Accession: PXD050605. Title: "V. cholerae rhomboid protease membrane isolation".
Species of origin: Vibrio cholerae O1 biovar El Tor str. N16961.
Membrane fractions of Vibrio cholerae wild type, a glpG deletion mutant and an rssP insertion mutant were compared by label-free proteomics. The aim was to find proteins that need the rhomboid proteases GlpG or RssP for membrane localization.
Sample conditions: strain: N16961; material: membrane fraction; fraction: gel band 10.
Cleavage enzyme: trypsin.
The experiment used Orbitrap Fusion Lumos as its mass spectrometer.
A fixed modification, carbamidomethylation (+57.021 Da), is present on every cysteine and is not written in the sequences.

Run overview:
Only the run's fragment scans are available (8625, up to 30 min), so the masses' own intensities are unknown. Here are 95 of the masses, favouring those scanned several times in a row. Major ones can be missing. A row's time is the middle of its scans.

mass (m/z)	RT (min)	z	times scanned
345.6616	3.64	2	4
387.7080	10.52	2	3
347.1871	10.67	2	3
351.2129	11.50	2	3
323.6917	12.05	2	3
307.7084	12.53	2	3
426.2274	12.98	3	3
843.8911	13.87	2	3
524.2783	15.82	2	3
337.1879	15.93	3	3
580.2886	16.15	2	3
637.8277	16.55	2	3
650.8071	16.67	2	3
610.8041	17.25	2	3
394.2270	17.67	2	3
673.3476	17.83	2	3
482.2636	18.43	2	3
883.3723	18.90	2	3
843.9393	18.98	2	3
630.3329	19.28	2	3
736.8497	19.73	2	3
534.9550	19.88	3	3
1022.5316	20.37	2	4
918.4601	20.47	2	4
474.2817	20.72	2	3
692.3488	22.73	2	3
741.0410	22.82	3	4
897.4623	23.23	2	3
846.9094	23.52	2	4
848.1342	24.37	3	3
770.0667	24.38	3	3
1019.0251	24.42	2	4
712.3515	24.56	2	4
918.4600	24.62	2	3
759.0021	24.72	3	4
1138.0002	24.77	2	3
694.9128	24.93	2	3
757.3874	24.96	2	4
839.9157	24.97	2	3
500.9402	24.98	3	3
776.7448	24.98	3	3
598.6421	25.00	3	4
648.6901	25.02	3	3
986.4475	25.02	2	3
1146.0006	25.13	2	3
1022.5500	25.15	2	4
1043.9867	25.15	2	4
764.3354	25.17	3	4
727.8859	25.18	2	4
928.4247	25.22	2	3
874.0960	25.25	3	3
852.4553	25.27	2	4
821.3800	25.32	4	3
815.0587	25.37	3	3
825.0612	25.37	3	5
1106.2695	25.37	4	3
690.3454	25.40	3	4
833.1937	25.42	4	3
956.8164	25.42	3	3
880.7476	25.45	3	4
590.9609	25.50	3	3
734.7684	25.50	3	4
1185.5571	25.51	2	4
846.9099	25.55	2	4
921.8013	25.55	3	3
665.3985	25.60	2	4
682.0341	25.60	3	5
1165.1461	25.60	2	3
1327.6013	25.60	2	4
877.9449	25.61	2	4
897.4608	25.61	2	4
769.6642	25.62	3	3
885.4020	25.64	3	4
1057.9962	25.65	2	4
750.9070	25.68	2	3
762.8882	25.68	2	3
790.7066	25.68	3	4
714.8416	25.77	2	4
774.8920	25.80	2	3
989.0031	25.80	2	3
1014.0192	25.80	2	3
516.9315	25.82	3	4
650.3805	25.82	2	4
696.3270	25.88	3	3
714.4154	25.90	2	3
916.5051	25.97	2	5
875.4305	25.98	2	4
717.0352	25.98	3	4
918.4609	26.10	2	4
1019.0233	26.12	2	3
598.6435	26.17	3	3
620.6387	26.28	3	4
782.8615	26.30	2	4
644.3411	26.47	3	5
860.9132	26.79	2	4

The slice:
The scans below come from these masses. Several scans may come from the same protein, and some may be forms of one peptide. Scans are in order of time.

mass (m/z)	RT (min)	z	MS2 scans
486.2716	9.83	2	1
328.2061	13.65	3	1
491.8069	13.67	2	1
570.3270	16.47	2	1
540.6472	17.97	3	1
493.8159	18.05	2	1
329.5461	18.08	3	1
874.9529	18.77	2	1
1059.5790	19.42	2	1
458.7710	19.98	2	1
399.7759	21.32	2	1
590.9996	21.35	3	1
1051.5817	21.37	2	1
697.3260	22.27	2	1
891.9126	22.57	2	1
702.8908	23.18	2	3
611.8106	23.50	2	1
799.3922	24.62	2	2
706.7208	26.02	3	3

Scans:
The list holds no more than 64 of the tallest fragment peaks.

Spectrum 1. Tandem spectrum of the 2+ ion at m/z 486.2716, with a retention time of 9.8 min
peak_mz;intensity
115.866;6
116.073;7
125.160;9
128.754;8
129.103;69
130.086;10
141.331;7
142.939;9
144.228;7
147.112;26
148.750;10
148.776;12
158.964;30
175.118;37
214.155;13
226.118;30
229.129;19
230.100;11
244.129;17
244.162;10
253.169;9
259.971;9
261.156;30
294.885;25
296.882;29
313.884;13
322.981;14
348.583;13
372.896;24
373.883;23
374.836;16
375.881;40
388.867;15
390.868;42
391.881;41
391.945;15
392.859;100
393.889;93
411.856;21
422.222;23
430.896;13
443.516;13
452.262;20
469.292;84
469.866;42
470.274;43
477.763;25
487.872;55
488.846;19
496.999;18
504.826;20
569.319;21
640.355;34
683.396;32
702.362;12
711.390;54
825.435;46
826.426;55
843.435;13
Matches:
1) IRNGQAANK	99%
Ions assigned: 147.112 -> y1 +K | 261.156 -> y2 +N | 702.362 -> y7 | 569.319 -> b5 | 640.355 -> b6 +A | 711.390 -> b7 +A | 825.435 -> b8 +N | 129.103 -> y1-18 | 130.086 -> y1-17 | 244.129 -> y2-17 | 253.169 -> b2-17 | 683.396 -> a7 | 477.763 -> p-17^2

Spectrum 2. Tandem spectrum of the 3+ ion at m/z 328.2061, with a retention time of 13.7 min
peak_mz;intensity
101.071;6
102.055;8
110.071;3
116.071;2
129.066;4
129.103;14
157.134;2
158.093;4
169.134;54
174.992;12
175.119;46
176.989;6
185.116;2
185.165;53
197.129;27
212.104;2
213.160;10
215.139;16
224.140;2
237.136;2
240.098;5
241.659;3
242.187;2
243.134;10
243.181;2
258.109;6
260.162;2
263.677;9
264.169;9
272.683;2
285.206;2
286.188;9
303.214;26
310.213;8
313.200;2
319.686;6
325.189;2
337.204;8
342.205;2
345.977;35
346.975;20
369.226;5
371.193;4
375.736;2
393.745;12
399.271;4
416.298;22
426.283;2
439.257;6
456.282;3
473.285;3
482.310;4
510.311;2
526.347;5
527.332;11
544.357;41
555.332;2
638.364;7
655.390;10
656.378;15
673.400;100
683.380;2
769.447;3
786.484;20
Matches:
1) PVIEQIKR	99%
Ions assigned: 175.119 -> y1 +R | 303.214 -> y2 +K | 416.298 -> y3 +I | 544.357 -> y4 +Q | 272.683 -> y4^2 | 673.400 -> y5 +E | 337.204 -> y5^2 | 786.484 -> y6 +I | 393.745 -> y6^2 | 197.129 -> b2 +PV | 310.213 -> b3 +I | 439.257 -> b4 +E | 158.093 -> y1-17 | 285.206 -> y2-18 | 286.188 -> y2-17 | 399.271 -> y3-17 | 526.347 -> y4-18 | 527.332 -> y4-17 | 264.169 -> y4-17^2 | 655.390 -> y5-18 | 656.378 -> y5-17 | 169.134 -> a2 | 185.165 -> internal VI-28 | 213.160 -> internal VI | 215.139 -> internal IE-28 | 240.098 -> internal EQ-18 | 242.187 -> internal IK | 243.134 -> internal IE | 258.109 -> internal EQ | 342.205 -> internal VIE | 371.193 -> internal IEQ | 101.071 -> immonium Q | 102.055 -> immonium E

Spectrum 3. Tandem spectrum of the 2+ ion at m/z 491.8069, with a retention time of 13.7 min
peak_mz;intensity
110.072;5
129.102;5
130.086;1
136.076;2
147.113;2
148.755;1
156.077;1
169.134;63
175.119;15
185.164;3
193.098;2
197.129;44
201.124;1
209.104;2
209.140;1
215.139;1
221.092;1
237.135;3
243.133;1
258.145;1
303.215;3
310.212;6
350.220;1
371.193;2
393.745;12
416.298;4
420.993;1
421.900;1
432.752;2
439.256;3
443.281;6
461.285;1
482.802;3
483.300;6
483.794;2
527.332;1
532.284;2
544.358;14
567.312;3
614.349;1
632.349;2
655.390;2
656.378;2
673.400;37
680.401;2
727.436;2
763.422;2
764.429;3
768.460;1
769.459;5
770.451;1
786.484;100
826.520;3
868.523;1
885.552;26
Same neutral mass as scan 2, at another charge and at about the same time. The peaks in common include that scan's b4, y1, y2, y3, y4, y5, y6 and y6^2.
Matches:
1) PVIEQIKR	99%
Ions assigned: 175.119 -> y1 +R | 303.215 -> y2 +K | 416.298 -> y3 +I | 544.358 -> y4 +Q | 673.400 -> y5 +E | 786.484 -> y6 +I | 393.745 -> y6^2 | 885.552 -> y7 +V | 443.281 -> y7^2 | 197.129 -> b2 +PV | 310.212 -> b3 +I | 439.256 -> b4 +E | 567.312 -> b5 +Q | 680.401 -> b6 +I | 527.332 -> y4-17 | 655.390 -> y5-18 | 656.378 -> y5-17 | 769.459 -> y6-17 | 868.523 -> y7-17 | 169.134 -> a2 | 482.802 -> p-18^2 | 215.139 -> internal IE-28 | 243.133 -> internal IE | 371.193 -> internal IEQ

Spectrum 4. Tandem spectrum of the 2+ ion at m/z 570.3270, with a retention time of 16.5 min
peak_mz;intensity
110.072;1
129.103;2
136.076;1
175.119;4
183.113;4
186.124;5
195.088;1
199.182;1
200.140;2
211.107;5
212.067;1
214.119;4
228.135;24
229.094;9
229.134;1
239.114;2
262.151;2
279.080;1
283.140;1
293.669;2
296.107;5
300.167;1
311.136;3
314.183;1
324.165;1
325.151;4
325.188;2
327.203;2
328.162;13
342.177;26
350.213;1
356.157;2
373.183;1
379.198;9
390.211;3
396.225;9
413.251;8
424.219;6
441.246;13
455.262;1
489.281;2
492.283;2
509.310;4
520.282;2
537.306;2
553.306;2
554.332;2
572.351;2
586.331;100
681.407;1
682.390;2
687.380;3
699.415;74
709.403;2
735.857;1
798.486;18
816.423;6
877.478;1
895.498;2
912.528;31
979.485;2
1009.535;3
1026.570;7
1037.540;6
Matches:
1) INNVLPVQSR	90%
Ions assigned: 175.119 -> y1 +R | 262.151 -> y2 +S | 390.211 -> y3 +Q | 489.281 -> y4 +V | 586.331 -> y5 +P | 293.669 -> y5^2 | 699.415 -> y6 +L | 350.213 -> y6^2 | 798.486 -> y7 +V | 912.528 -> y8 +N | 1026.570 -> y9 +N | 228.135 -> b2 +IN | 342.177 -> b3 +N | 441.246 -> b4 +V | 554.332 -> b5 +L | 373.183 -> y3-17 | 681.407 -> y6-18 | 682.390 -> y6-17 | 895.498 -> y8-17 | 1009.535 -> y9-17 | 211.107 -> b2-17 | 324.165 -> b3-18 | 325.151 -> b3-17 | 424.219 -> b4-17 | 537.306 -> b5-17 | 200.140 -> a2 | 314.183 -> a3 | 413.251 -> a4 | 186.124 -> internal NV-28 | 214.119 -> internal NV | 229.094 -> internal NN | 325.188 -> internal PVQ | 327.203 -> internal NVL | 328.162 -> internal NNV

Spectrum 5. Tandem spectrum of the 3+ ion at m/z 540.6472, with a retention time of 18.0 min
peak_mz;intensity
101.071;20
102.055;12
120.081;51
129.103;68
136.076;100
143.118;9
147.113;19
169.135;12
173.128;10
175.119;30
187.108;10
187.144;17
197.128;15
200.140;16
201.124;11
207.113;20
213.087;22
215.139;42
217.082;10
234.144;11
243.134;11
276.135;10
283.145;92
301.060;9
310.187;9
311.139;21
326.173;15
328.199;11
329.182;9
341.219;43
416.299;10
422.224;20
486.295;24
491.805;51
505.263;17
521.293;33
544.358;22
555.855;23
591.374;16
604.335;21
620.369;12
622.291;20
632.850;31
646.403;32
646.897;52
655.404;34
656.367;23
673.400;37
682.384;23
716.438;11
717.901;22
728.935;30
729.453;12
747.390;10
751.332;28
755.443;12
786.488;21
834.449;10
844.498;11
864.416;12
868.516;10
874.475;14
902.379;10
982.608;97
Compared with scan 3, this peptide measures about 637.32 Da heavier. Recurring here: that scan's y1, y3, y4, y5 and y6. Moved by the same mass: that scan's b2 to 834.449 (b7 here).
Matches:
1) YFQAKPVIEQIKR	99%
Ions assigned: 175.119 -> y1 +R | 416.299 -> y3 +IK | 544.358 -> y4 +Q | 673.400 -> y5 +E | 786.488 -> y6 +I | 982.608 -> y8 +PV | 491.805 -> y8^2 | 555.855 -> y9^2 +K | 591.374 -> y10^2 +A | 655.404 -> y11^2 +Q | 728.935 -> y12^2 +F | 486.295 -> y12^3 | 311.139 -> b2 +YF | 834.449 -> b7 | 200.140 -> y3-17^2 | 656.367 -> y5-17 | 328.199 -> y5-18^2 | 646.403 -> y11-18^2 | 283.145 -> a2 | 169.135 -> internal PV-28 | 197.128 -> internal PV | 215.139 -> internal IE-28 | 243.134 -> internal IE | 276.135 -> internal FQ | 101.071 -> immonium Q | 102.055 -> immonium E | 120.081 -> immonium F | 136.076 -> immonium Y

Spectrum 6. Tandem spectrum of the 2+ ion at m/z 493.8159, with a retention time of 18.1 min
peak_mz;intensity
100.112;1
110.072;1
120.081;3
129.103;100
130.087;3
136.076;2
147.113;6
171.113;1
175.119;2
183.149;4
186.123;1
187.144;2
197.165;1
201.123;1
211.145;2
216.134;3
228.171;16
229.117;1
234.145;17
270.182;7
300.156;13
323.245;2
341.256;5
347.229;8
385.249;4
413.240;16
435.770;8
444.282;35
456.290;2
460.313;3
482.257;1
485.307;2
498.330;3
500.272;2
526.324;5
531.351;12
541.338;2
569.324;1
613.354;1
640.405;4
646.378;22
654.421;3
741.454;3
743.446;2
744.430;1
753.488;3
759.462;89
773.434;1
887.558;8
Matches:
1) VKLDALISK	99%
Ions assigned: 147.113 -> y1 +K | 234.145 -> y2 +S | 347.229 -> y3 +I | 460.313 -> y4 +L | 531.351 -> y5 +A | 646.378 -> y6 +D | 759.462 -> y7 +L | 887.558 -> y8 +K | 444.282 -> y8^2 | 228.171 -> b2 +VK | 341.256 -> b3 +L | 640.405 -> b6 +DAL | 753.488 -> b7 +I | 129.103 -> y1-18 | 130.087 -> y1-17 | 216.134 -> y2-18 | 741.454 -> y7-18 | 435.770 -> y8-17^2 | 211.145 -> b2-17 | 323.245 -> b3-18 | 485.307 -> p-17^2 | 201.123 -> internal IS | 229.117 -> internal LD | 300.156 -> internal LDA | 413.240 -> internal LDAL

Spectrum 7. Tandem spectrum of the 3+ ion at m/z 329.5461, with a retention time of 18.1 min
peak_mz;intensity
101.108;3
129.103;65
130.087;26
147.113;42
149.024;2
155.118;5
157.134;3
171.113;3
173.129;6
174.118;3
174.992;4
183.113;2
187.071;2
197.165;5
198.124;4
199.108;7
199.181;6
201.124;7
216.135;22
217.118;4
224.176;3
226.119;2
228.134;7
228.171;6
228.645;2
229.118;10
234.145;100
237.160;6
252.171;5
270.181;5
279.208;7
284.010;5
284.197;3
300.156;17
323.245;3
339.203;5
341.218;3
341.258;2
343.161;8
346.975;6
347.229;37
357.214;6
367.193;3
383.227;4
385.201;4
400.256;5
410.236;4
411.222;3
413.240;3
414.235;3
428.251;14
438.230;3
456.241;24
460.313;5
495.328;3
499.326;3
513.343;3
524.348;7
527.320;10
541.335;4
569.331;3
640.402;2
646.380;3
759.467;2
The same neutral mass as scan 6, at another charge and at about the same time. Shared peaks include that scan's b3, b6, y1, y2, y3, y4, y6 and y7.
Matches:
1) VKLDALISK	99%
Ions assigned: 147.113 -> y1 +K | 234.145 -> y2 +S | 347.229 -> y3 +I | 174.118 -> y3^2 | 460.313 -> y4 +L | 646.380 -> y6 +DA | 759.467 -> y7 +L | 228.171 -> b2 +VK | 341.258 -> b3 +L | 228.645 -> b4^2 +D | 527.320 -> b5 +A | 640.402 -> b6 +L | 129.103 -> y1-18 | 130.087 -> y1-17 | 216.135 -> y2-18 | 217.118 -> y2-17 | 513.343 -> y5-18 | 323.245 -> b3-18 | 499.326 -> a5 | 173.129 -> internal IS-28 | 183.113 -> internal IS-18 | 187.071 -> internal DA | 201.124 -> internal IS | 229.118 -> internal LD | 300.156 -> internal LDA | 357.214 -> internal KLD | 413.240 -> internal LDAL | 428.251 -> internal KLDA | 101.108 -> immonium K

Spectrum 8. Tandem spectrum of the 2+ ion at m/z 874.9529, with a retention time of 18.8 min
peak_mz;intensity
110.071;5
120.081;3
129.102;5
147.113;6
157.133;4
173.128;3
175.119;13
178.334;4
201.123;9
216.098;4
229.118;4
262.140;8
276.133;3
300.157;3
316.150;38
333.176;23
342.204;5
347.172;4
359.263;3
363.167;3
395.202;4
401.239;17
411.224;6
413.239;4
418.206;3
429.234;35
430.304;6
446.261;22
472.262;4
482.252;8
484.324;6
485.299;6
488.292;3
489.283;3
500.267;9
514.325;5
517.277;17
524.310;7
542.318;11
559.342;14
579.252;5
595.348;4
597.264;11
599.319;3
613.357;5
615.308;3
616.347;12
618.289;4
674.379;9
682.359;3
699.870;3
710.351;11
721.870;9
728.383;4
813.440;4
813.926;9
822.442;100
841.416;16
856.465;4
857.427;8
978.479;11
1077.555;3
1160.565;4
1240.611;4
Matches: not identified

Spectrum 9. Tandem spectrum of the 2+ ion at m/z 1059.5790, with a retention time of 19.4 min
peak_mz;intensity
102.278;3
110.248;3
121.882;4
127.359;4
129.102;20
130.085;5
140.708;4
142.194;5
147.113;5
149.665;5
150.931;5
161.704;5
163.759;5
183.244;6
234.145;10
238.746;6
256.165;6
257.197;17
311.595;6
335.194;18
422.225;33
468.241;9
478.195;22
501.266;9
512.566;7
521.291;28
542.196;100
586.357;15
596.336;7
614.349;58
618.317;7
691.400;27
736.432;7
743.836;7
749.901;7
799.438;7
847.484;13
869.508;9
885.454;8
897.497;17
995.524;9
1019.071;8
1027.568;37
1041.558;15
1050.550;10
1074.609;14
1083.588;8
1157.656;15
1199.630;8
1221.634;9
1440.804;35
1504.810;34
Matches:
1) KKDELPSVM[Oxidation]GGLGVAVVSTSK	99%
Ions assigned: 147.113 -> y1 +K | 234.145 -> y2 +S | 335.194 -> y3 +T | 422.225 -> y4 +S | 521.291 -> y5 +V | 691.400 -> y7 +AV | 847.484 -> y9 +GV | 1074.609 -> y12 +GGL | 1221.634 -> y13 +M[Oxidation] | 1504.810 -> y16 +PSV | 995.524 -> y20^2 | 257.197 -> b2 +KK | 501.266 -> b4 +DE | 614.349 -> b5 +L | 897.497 -> b8 +PSV | 749.901 -> b15^2 | 799.438 -> b16^2 +V | 129.102 -> y1-18 | 130.085 -> y1-17 | 1157.656 -> y13-64 | 1440.804 -> y16-64 | 596.336 -> b5-18 | 586.357 -> a5 | 869.508 -> a8

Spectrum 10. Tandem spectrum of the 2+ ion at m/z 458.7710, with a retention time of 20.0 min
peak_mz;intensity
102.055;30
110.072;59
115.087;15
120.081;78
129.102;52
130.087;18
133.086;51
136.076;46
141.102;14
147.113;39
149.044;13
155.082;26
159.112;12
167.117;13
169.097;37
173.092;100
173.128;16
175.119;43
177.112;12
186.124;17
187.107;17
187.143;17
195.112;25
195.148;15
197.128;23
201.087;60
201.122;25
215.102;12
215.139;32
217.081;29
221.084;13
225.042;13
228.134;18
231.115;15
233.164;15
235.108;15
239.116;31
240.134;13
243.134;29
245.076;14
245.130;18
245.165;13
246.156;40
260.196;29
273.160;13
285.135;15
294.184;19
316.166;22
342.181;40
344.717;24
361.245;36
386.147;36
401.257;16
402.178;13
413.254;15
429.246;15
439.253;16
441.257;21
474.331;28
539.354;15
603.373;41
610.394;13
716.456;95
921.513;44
Matches:
1) AELEITLK	99%
Ions assigned: 147.113 -> y1 +K | 260.196 -> y2 +L | 361.245 -> y3 +T | 474.331 -> y4 +I | 603.373 -> y5 +E | 716.456 -> y6 +L | 201.087 -> b2 +AE | 129.102 -> y1-18 | 130.087 -> y1-17 | 173.092 -> a2 | 102.055 -> immonium E

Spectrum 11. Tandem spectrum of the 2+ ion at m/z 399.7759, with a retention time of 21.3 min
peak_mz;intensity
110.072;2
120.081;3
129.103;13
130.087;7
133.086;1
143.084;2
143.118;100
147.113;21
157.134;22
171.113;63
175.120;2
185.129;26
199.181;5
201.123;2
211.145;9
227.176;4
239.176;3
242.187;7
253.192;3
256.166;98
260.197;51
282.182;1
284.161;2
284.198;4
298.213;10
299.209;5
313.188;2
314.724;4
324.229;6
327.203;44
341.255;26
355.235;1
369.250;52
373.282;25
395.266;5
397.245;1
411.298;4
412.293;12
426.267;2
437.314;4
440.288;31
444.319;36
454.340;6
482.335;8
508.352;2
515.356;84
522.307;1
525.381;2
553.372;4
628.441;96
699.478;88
Matches:
1) VAIAALLK	99%
Ions assigned: 147.113 -> y1 +K | 260.197 -> y2 +L | 373.282 -> y3 +L | 444.319 -> y4 +A | 515.356 -> y5 +A | 628.441 -> y6 +I | 314.724 -> y6^2 | 699.478 -> y7 +A | 171.113 -> b2 +VA | 284.198 -> b3 +I | 355.235 -> b4 +A | 129.103 -> y1-18 | 130.087 -> y1-17 | 242.187 -> y2-18 | 143.118 -> a2 | 157.134 -> internal AI-28 | 185.129 -> internal AI | 199.181 -> internal LL-28 | 227.176 -> internal LL | 256.166 -> internal AIA | 298.213 -> internal ALL | 327.203 -> internal AIAA | 369.250 -> internal IAAL

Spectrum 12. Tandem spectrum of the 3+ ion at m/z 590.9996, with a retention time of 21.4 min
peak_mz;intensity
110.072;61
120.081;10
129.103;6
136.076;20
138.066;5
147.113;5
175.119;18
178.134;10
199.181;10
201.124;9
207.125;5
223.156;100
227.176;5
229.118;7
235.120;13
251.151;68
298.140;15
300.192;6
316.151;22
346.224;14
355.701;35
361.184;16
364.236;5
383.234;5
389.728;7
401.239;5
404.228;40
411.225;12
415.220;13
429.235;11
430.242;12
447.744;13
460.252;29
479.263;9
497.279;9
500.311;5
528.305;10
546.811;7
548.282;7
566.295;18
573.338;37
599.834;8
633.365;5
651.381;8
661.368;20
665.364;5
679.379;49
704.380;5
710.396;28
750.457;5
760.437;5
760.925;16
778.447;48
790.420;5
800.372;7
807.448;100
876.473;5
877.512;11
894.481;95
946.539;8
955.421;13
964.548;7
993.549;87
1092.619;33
Matches:
1) HILDSLVVSPHLVGER	99%
Ions assigned: 175.119 -> y1 +R | 361.184 -> y3 +GE | 460.252 -> y4 +V | 573.338 -> y5 +L | 710.396 -> y6 +H | 355.701 -> y6^2 | 807.448 -> y7 +P | 404.228 -> y7^2 | 894.481 -> y8 +S | 447.744 -> y8^2 | 993.549 -> y9 +V | 497.279 -> y9^2 | 1092.619 -> y10 +V | 546.811 -> y10^2 | 704.380 -> y13^2 +DSL | 760.925 -> y14^2 +L | 251.151 -> b2 +HI | 364.236 -> b3 +L | 479.263 -> b4 +D | 566.295 -> b5 +S | 679.379 -> b6 +L | 778.447 -> b7 +V | 389.728 -> b7^2 | 877.512 -> b8 +V | 964.548 -> b9 +S | 599.834 -> b11^2 +PH | 790.420 -> y7-17 | 876.473 -> y8-18 | 346.224 -> b3-18 | 548.282 -> b5-18 | 661.368 -> b6-18 | 760.437 -> b7-18 | 946.539 -> b9-18 | 223.156 -> a2 | 651.381 -> a6 | 750.457 -> a7 | 199.181 -> internal IL-28 | 201.124 -> internal SL | 207.125 -> internal PH-28 | 227.176 -> internal IL | 229.118 -> internal LD | 235.120 -> internal PH | 298.140 -> internal LDS-18 | 300.192 -> internal SLV | 316.151 -> internal LDS | 415.220 -> internal DSLV | 429.235 -> internal ILDS | 110.072 -> immonium H

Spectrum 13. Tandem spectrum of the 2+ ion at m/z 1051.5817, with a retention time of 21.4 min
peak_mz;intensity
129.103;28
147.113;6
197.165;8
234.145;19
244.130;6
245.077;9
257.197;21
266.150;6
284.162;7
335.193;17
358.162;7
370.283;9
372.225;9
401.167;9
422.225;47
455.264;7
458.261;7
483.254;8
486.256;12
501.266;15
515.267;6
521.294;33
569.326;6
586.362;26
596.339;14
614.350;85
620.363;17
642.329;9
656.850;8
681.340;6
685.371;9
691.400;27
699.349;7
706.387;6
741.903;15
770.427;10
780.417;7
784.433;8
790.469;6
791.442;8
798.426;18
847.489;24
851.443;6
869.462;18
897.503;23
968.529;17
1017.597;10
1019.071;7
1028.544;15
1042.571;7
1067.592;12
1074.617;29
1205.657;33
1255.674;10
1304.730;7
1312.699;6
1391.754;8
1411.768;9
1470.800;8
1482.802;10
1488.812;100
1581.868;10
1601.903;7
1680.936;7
Compared with scan 9, the neutral mass is about 15.99 Da lighter. Shared peaks include that scan's y1, y2, y3, y4, y5, y7, y9 and y12. Moved by the same mass, divided by the ion's charge: scan 9's b15^2 to 741.903, b16^2 to 791.442, y13 to 1205.657, y16 to 1488.812.
Matches:
1) KKDELPSVMGGLGVAVVSTSK	99%
Ions assigned: 147.113 -> y1 +K | 234.145 -> y2 +S | 335.193 -> y3 +T | 422.225 -> y4 +S | 521.294 -> y5 +V | 620.363 -> y6 +V | 691.400 -> y7 +A | 790.469 -> y8 +V | 847.489 -> y9 +G | 1017.597 -> y11 +GL | 1074.617 -> y12 +G | 1205.657 -> y13 +M | 1304.730 -> y14 +V | 1391.754 -> y15 +S | 1488.812 -> y16 +P | 1601.903 -> y17 +L | 257.197 -> b2 +KK | 372.225 -> b3 +D | 501.266 -> b4 +E | 614.350 -> b5 +L | 897.503 -> b8 +PSV | 1028.544 -> b9 +M | 1255.674 -> b12 +GGL | 1312.699 -> b13 +G | 656.850 -> b13^2 | 1411.768 -> b14 +V | 706.387 -> b14^2 | 1482.802 -> b15 +A | 741.903 -> b15^2 | 1581.868 -> b16 +V | 791.442 -> b16^2 | 1680.936 -> b17 +V | 129.103 -> y1-18 | 1470.800 -> y16-18 | 483.254 -> b4-18 | 596.339 -> b5-18 | 1042.571 -> p-18^2 | 244.130 -> internal KD | 245.077 -> internal DE | 266.150 -> internal PSV-18 | 284.162 -> internal PSV | 358.162 -> internal DEL | 486.256 -> internal KDEL

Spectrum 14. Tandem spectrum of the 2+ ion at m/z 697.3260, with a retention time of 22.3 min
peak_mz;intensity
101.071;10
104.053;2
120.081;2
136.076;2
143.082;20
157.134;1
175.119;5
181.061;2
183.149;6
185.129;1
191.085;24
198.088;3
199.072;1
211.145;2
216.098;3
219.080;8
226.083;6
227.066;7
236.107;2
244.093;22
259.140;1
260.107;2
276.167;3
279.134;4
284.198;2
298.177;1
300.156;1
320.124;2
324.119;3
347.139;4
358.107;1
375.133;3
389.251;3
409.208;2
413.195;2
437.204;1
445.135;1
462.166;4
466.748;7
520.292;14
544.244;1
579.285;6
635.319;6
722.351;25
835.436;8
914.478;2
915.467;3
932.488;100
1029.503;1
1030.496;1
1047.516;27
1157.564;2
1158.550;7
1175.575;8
Matches:
1) SMQDPISDMLTR	99%
Ions assigned: 175.119 -> y1 +R | 276.167 -> y2 +T | 389.251 -> y3 +L | 520.292 -> y4 +M | 635.319 -> y5 +D | 722.351 -> y6 +S | 835.436 -> y7 +I | 932.488 -> y8 +P | 466.748 -> y8^2 | 1047.516 -> y9 +D | 1175.575 -> y10 +Q | 219.080 -> b2 +SM | 347.139 -> b3 +Q | 462.166 -> b4 +D | 259.140 -> y2-17 | 914.478 -> y8-18 | 915.467 -> y8-17 | 1029.503 -> y9-18 | 1030.496 -> y9-17 | 1157.564 -> y10-18 | 1158.550 -> y10-17 | 579.285 -> y10-18^2 | 445.135 -> b4-17 | 191.085 -> a2 | 183.149 -> internal PI-28 | 211.145 -> internal PI | 216.098 -> internal QD-28 | 244.093 -> internal QD | 260.107 -> internal MQ | 298.177 -> internal PIS | 375.133 -> internal MQD | 544.244 -> internal PISDM | 101.071 -> immonium Q | 104.053 -> immonium M

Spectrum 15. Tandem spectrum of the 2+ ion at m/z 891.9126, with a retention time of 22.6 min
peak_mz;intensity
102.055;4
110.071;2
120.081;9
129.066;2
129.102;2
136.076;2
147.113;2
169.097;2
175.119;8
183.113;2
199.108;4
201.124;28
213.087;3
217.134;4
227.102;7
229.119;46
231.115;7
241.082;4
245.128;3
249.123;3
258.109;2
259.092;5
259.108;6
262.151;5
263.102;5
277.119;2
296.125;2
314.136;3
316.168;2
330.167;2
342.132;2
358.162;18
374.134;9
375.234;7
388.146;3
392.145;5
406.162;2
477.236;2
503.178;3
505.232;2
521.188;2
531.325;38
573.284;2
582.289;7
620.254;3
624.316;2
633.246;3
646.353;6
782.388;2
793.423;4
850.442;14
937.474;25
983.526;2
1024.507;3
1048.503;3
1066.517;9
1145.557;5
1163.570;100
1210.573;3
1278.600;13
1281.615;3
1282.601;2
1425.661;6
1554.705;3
Matches:
1) VEEFDPESGFDGVLSR	99%
Ions assigned: 175.119 -> y1 +R | 262.151 -> y2 +S | 375.234 -> y3 +L | 531.325 -> y5 +GV | 646.353 -> y6 +D | 793.423 -> y7 +F | 850.442 -> y8 +G | 937.474 -> y9 +S | 1066.517 -> y10 +E | 1163.570 -> y11 +P | 582.289 -> y11^2 | 1278.600 -> y12 +D | 1425.661 -> y13 +F | 1554.705 -> y14 +E | 229.119 -> b2 +VE | 358.162 -> b3 +E | 505.232 -> b4 +F | 620.254 -> b5 +D | 245.128 -> y2-17 | 1048.503 -> y10-18 | 1145.557 -> y11-18 | 573.284 -> y11-18^2 | 201.124 -> a2 | 330.167 -> a3 | 477.236 -> a4 | 199.108 -> internal PE-28 | 213.087 -> internal DP | 227.102 -> internal PE | 241.082 -> internal EE-18 | 249.123 -> internal EF-28 | 259.092 -> internal EE | 259.108 -> internal EF-18 | 263.102 -> internal FD | 277.119 -> internal EF | 296.125 -> internal PES-18 | 314.136 -> internal PES | 342.132 -> internal DPE | 374.134 -> internal EFD-18 | 392.145 -> internal EFD | 406.162 -> internal EEF | 521.188 -> internal EEFD | 102.055 -> immonium E | 120.081 -> immonium F

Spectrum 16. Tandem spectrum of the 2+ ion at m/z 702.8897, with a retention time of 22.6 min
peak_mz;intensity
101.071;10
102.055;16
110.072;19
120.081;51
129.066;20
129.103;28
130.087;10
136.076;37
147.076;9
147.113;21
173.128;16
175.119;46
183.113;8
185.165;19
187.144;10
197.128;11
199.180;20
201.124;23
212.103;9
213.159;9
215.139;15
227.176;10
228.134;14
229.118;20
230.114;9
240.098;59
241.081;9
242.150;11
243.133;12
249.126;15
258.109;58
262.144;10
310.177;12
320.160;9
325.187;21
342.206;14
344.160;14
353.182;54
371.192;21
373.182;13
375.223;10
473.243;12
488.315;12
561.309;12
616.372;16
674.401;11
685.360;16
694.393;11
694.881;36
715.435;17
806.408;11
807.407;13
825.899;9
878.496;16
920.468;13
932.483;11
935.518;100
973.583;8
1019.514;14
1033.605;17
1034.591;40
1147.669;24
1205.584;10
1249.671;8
Matches:
1) EQLVGYVQLLDK	99%
Ions assigned: 147.113 -> y1 +K | 262.144 -> y2 +D | 375.223 -> y3 +L | 488.315 -> y4 +L | 616.372 -> y5 +Q | 715.435 -> y6 +V | 878.496 -> y7 +Y | 935.518 -> y8 +G | 1034.591 -> y9 +V | 1147.669 -> y10 +L | 258.109 -> b2 +EQ | 371.192 -> b3 +L | 129.103 -> y1-18 | 130.087 -> y1-17 | 240.098 -> b2-18 | 241.081 -> b2-17 | 353.182 -> b3-18 | 102.055 -> a1 | 230.114 -> a2 | 185.165 -> internal LV-28 | 199.180 -> internal LL-28 | 201.124 -> internal LD-28 | 213.159 -> internal LV | 227.176 -> internal LL | 228.134 -> internal VQ | 229.118 -> internal LD | 242.150 -> internal QL | 320.160 -> internal VGY | 342.206 -> internal LLD | 101.071 -> immonium Q | 136.076 -> immonium Y

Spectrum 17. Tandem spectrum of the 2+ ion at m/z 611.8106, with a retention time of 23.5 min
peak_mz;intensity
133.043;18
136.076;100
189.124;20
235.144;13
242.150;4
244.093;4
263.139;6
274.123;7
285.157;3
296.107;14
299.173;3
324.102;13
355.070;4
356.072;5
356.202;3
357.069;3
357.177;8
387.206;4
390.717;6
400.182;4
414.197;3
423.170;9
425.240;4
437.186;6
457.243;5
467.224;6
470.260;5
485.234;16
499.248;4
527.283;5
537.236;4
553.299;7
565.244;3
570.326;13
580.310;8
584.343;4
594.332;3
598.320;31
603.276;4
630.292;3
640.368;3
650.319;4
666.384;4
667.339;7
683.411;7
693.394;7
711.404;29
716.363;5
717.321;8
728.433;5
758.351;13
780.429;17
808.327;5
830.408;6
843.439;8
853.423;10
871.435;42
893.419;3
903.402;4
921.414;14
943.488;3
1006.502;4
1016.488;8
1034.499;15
Matches:
1) AGLGGEIICYVA	99%
Ions assigned: 189.124 -> y2 +VA | 242.150 -> b3 +AGL | 299.173 -> b4 +G | 485.234 -> b6 +GE | 598.320 -> b7 +I | 711.404 -> b8 +I | 871.435 -> b9 +C | 1034.499 -> b10 +Y | 467.224 -> b6-18 | 580.310 -> b7-18 | 693.394 -> b8-18 | 853.423 -> b9-18 | 1016.488 -> b10-18 | 457.243 -> a6 | 570.326 -> a7 | 683.411 -> a8 | 843.439 -> a9 | 1006.502 -> a10 | 235.144 -> internal YV-28 | 244.093 -> internal GGE | 263.139 -> internal YV | 274.123 -> internal IC | 285.157 -> internal GLGG | 296.107 -> internal CY-28 | 324.102 -> internal CY | 357.177 -> internal LGGE | 387.206 -> internal IIC | 423.170 -> internal CYV | 437.186 -> internal ICY | 133.043 -> immonium C(cam) | 136.076 -> immonium Y

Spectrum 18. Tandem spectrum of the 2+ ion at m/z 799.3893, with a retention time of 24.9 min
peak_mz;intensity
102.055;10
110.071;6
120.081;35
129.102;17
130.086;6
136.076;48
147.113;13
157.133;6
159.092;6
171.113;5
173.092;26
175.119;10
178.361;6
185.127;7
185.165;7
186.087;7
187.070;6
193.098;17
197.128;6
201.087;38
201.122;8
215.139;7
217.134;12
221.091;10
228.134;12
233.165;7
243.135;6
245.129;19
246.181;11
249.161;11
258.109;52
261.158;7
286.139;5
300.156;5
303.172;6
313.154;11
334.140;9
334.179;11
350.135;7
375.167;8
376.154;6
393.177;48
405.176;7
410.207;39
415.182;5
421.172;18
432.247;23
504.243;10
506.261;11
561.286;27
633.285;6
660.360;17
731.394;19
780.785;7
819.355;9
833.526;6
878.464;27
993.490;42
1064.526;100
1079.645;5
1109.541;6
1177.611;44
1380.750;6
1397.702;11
Matches:
1) AEGYIADFAVEGEVK	99%
Ions assigned: 147.113 -> y1 +K | 246.181 -> y2 +V | 432.247 -> y4 +GE | 561.286 -> y5 +E | 660.360 -> y6 +V | 731.394 -> y7 +A | 878.464 -> y8 +F | 993.490 -> y9 +D | 1064.526 -> y10 +A | 1177.611 -> y11 +I | 1397.702 -> y13 +GY | 201.087 -> b2 +AE | 258.109 -> b3 +G | 421.172 -> b4 +Y | 129.102 -> y1-18 | 130.086 -> y1-17 | 173.092 -> a2 | 393.177 -> a4 | 157.133 -> internal IA-28 | 171.113 -> internal AV | 185.127 -> internal IA | 187.070 -> internal EG | 193.098 -> internal GY-28 | 221.091 -> internal GY | 286.139 -> internal VEG | 300.156 -> internal IAD | 334.140 -> internal ADF | 334.179 -> internal GYI | 350.135 -> internal EGY | 405.176 -> internal ADFA | 415.182 -> internal VEGE | 102.055 -> immonium E | 120.081 -> immonium F | 136.076 -> immonium Y

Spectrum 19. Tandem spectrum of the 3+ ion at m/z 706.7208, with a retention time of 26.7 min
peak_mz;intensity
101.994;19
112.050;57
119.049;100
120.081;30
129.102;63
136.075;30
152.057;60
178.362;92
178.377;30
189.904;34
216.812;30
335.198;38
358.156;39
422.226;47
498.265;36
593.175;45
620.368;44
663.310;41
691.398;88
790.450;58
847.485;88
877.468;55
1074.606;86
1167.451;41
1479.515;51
The same neutral mass as scan 9, in a different charge state, but 7 min later. Recurring here: that scan's y3, y4, y7, y9 and y12.
Matches:
1) KKDELPSVM[Oxidation]GGLGVAVVSTSK	90%
Ions assigned: 335.198 -> y3 +TSK | 422.226 -> y4 +S | 620.368 -> y6 +VV | 691.398 -> y7 +A | 847.485 -> y9 +GV | 1074.606 -> y12 +GGL | 129.102 -> b2^2 +KK

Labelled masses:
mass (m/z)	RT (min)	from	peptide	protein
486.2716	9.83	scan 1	IRNGQAANK	rpsH
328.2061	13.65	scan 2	PVIEQIKR	rpsH
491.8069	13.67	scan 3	PVIEQIKR	rpsH
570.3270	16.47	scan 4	INNVLPVQSR	rsmG
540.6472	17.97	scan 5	YFQAKPVIEQIKR	rpsH
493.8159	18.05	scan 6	VKLDALISK	rsmG
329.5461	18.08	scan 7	VKLDALISK	rsmG
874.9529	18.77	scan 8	unknown	-
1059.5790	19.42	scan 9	KKDELPSVM[Oxidation]GGLGVAVVSTSK	rpsH
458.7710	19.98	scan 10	AELEITLK	rpsH
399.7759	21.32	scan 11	VAIAALLK	rpsH
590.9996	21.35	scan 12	HILDSLVVSPHLVGER	rsmG
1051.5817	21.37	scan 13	KKDELPSVMGGLGVAVVSTSK	rpsH
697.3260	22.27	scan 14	SMQDPISDMLTR	rpsH
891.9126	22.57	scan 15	VEEFDPESGFDGVLSR	rsmG
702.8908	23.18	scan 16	EQLVGYVQLLDK	rsmG
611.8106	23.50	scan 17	AGLGGEIICYVA	rpsH
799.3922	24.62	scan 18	AEGYIADFAVEGEVK	rpsH
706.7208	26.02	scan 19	KKDELPSVM[Oxidation]GGLGVAVVSTSK	rpsH

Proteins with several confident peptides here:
- Scans 1, 2, 3, 5, 9, 10, 11, 13, 14, 17, 18 and 19: 9 peptides of Small ribosomal subunit protein uS8 (rpsH, Q9KNZ8). These scans cover residues 2-22, 34-77, 88-108 and 119-130 of its 130 residues.
- Scans 4, 6, 7, 12, 15 and 16: 5 peptides of Ribosomal RNA small subunit methyltransferase G (rsmG, Q9KNG5). These scans cover residues 6-14, 25-36, 56-71 and 117-142 of its 210 residues.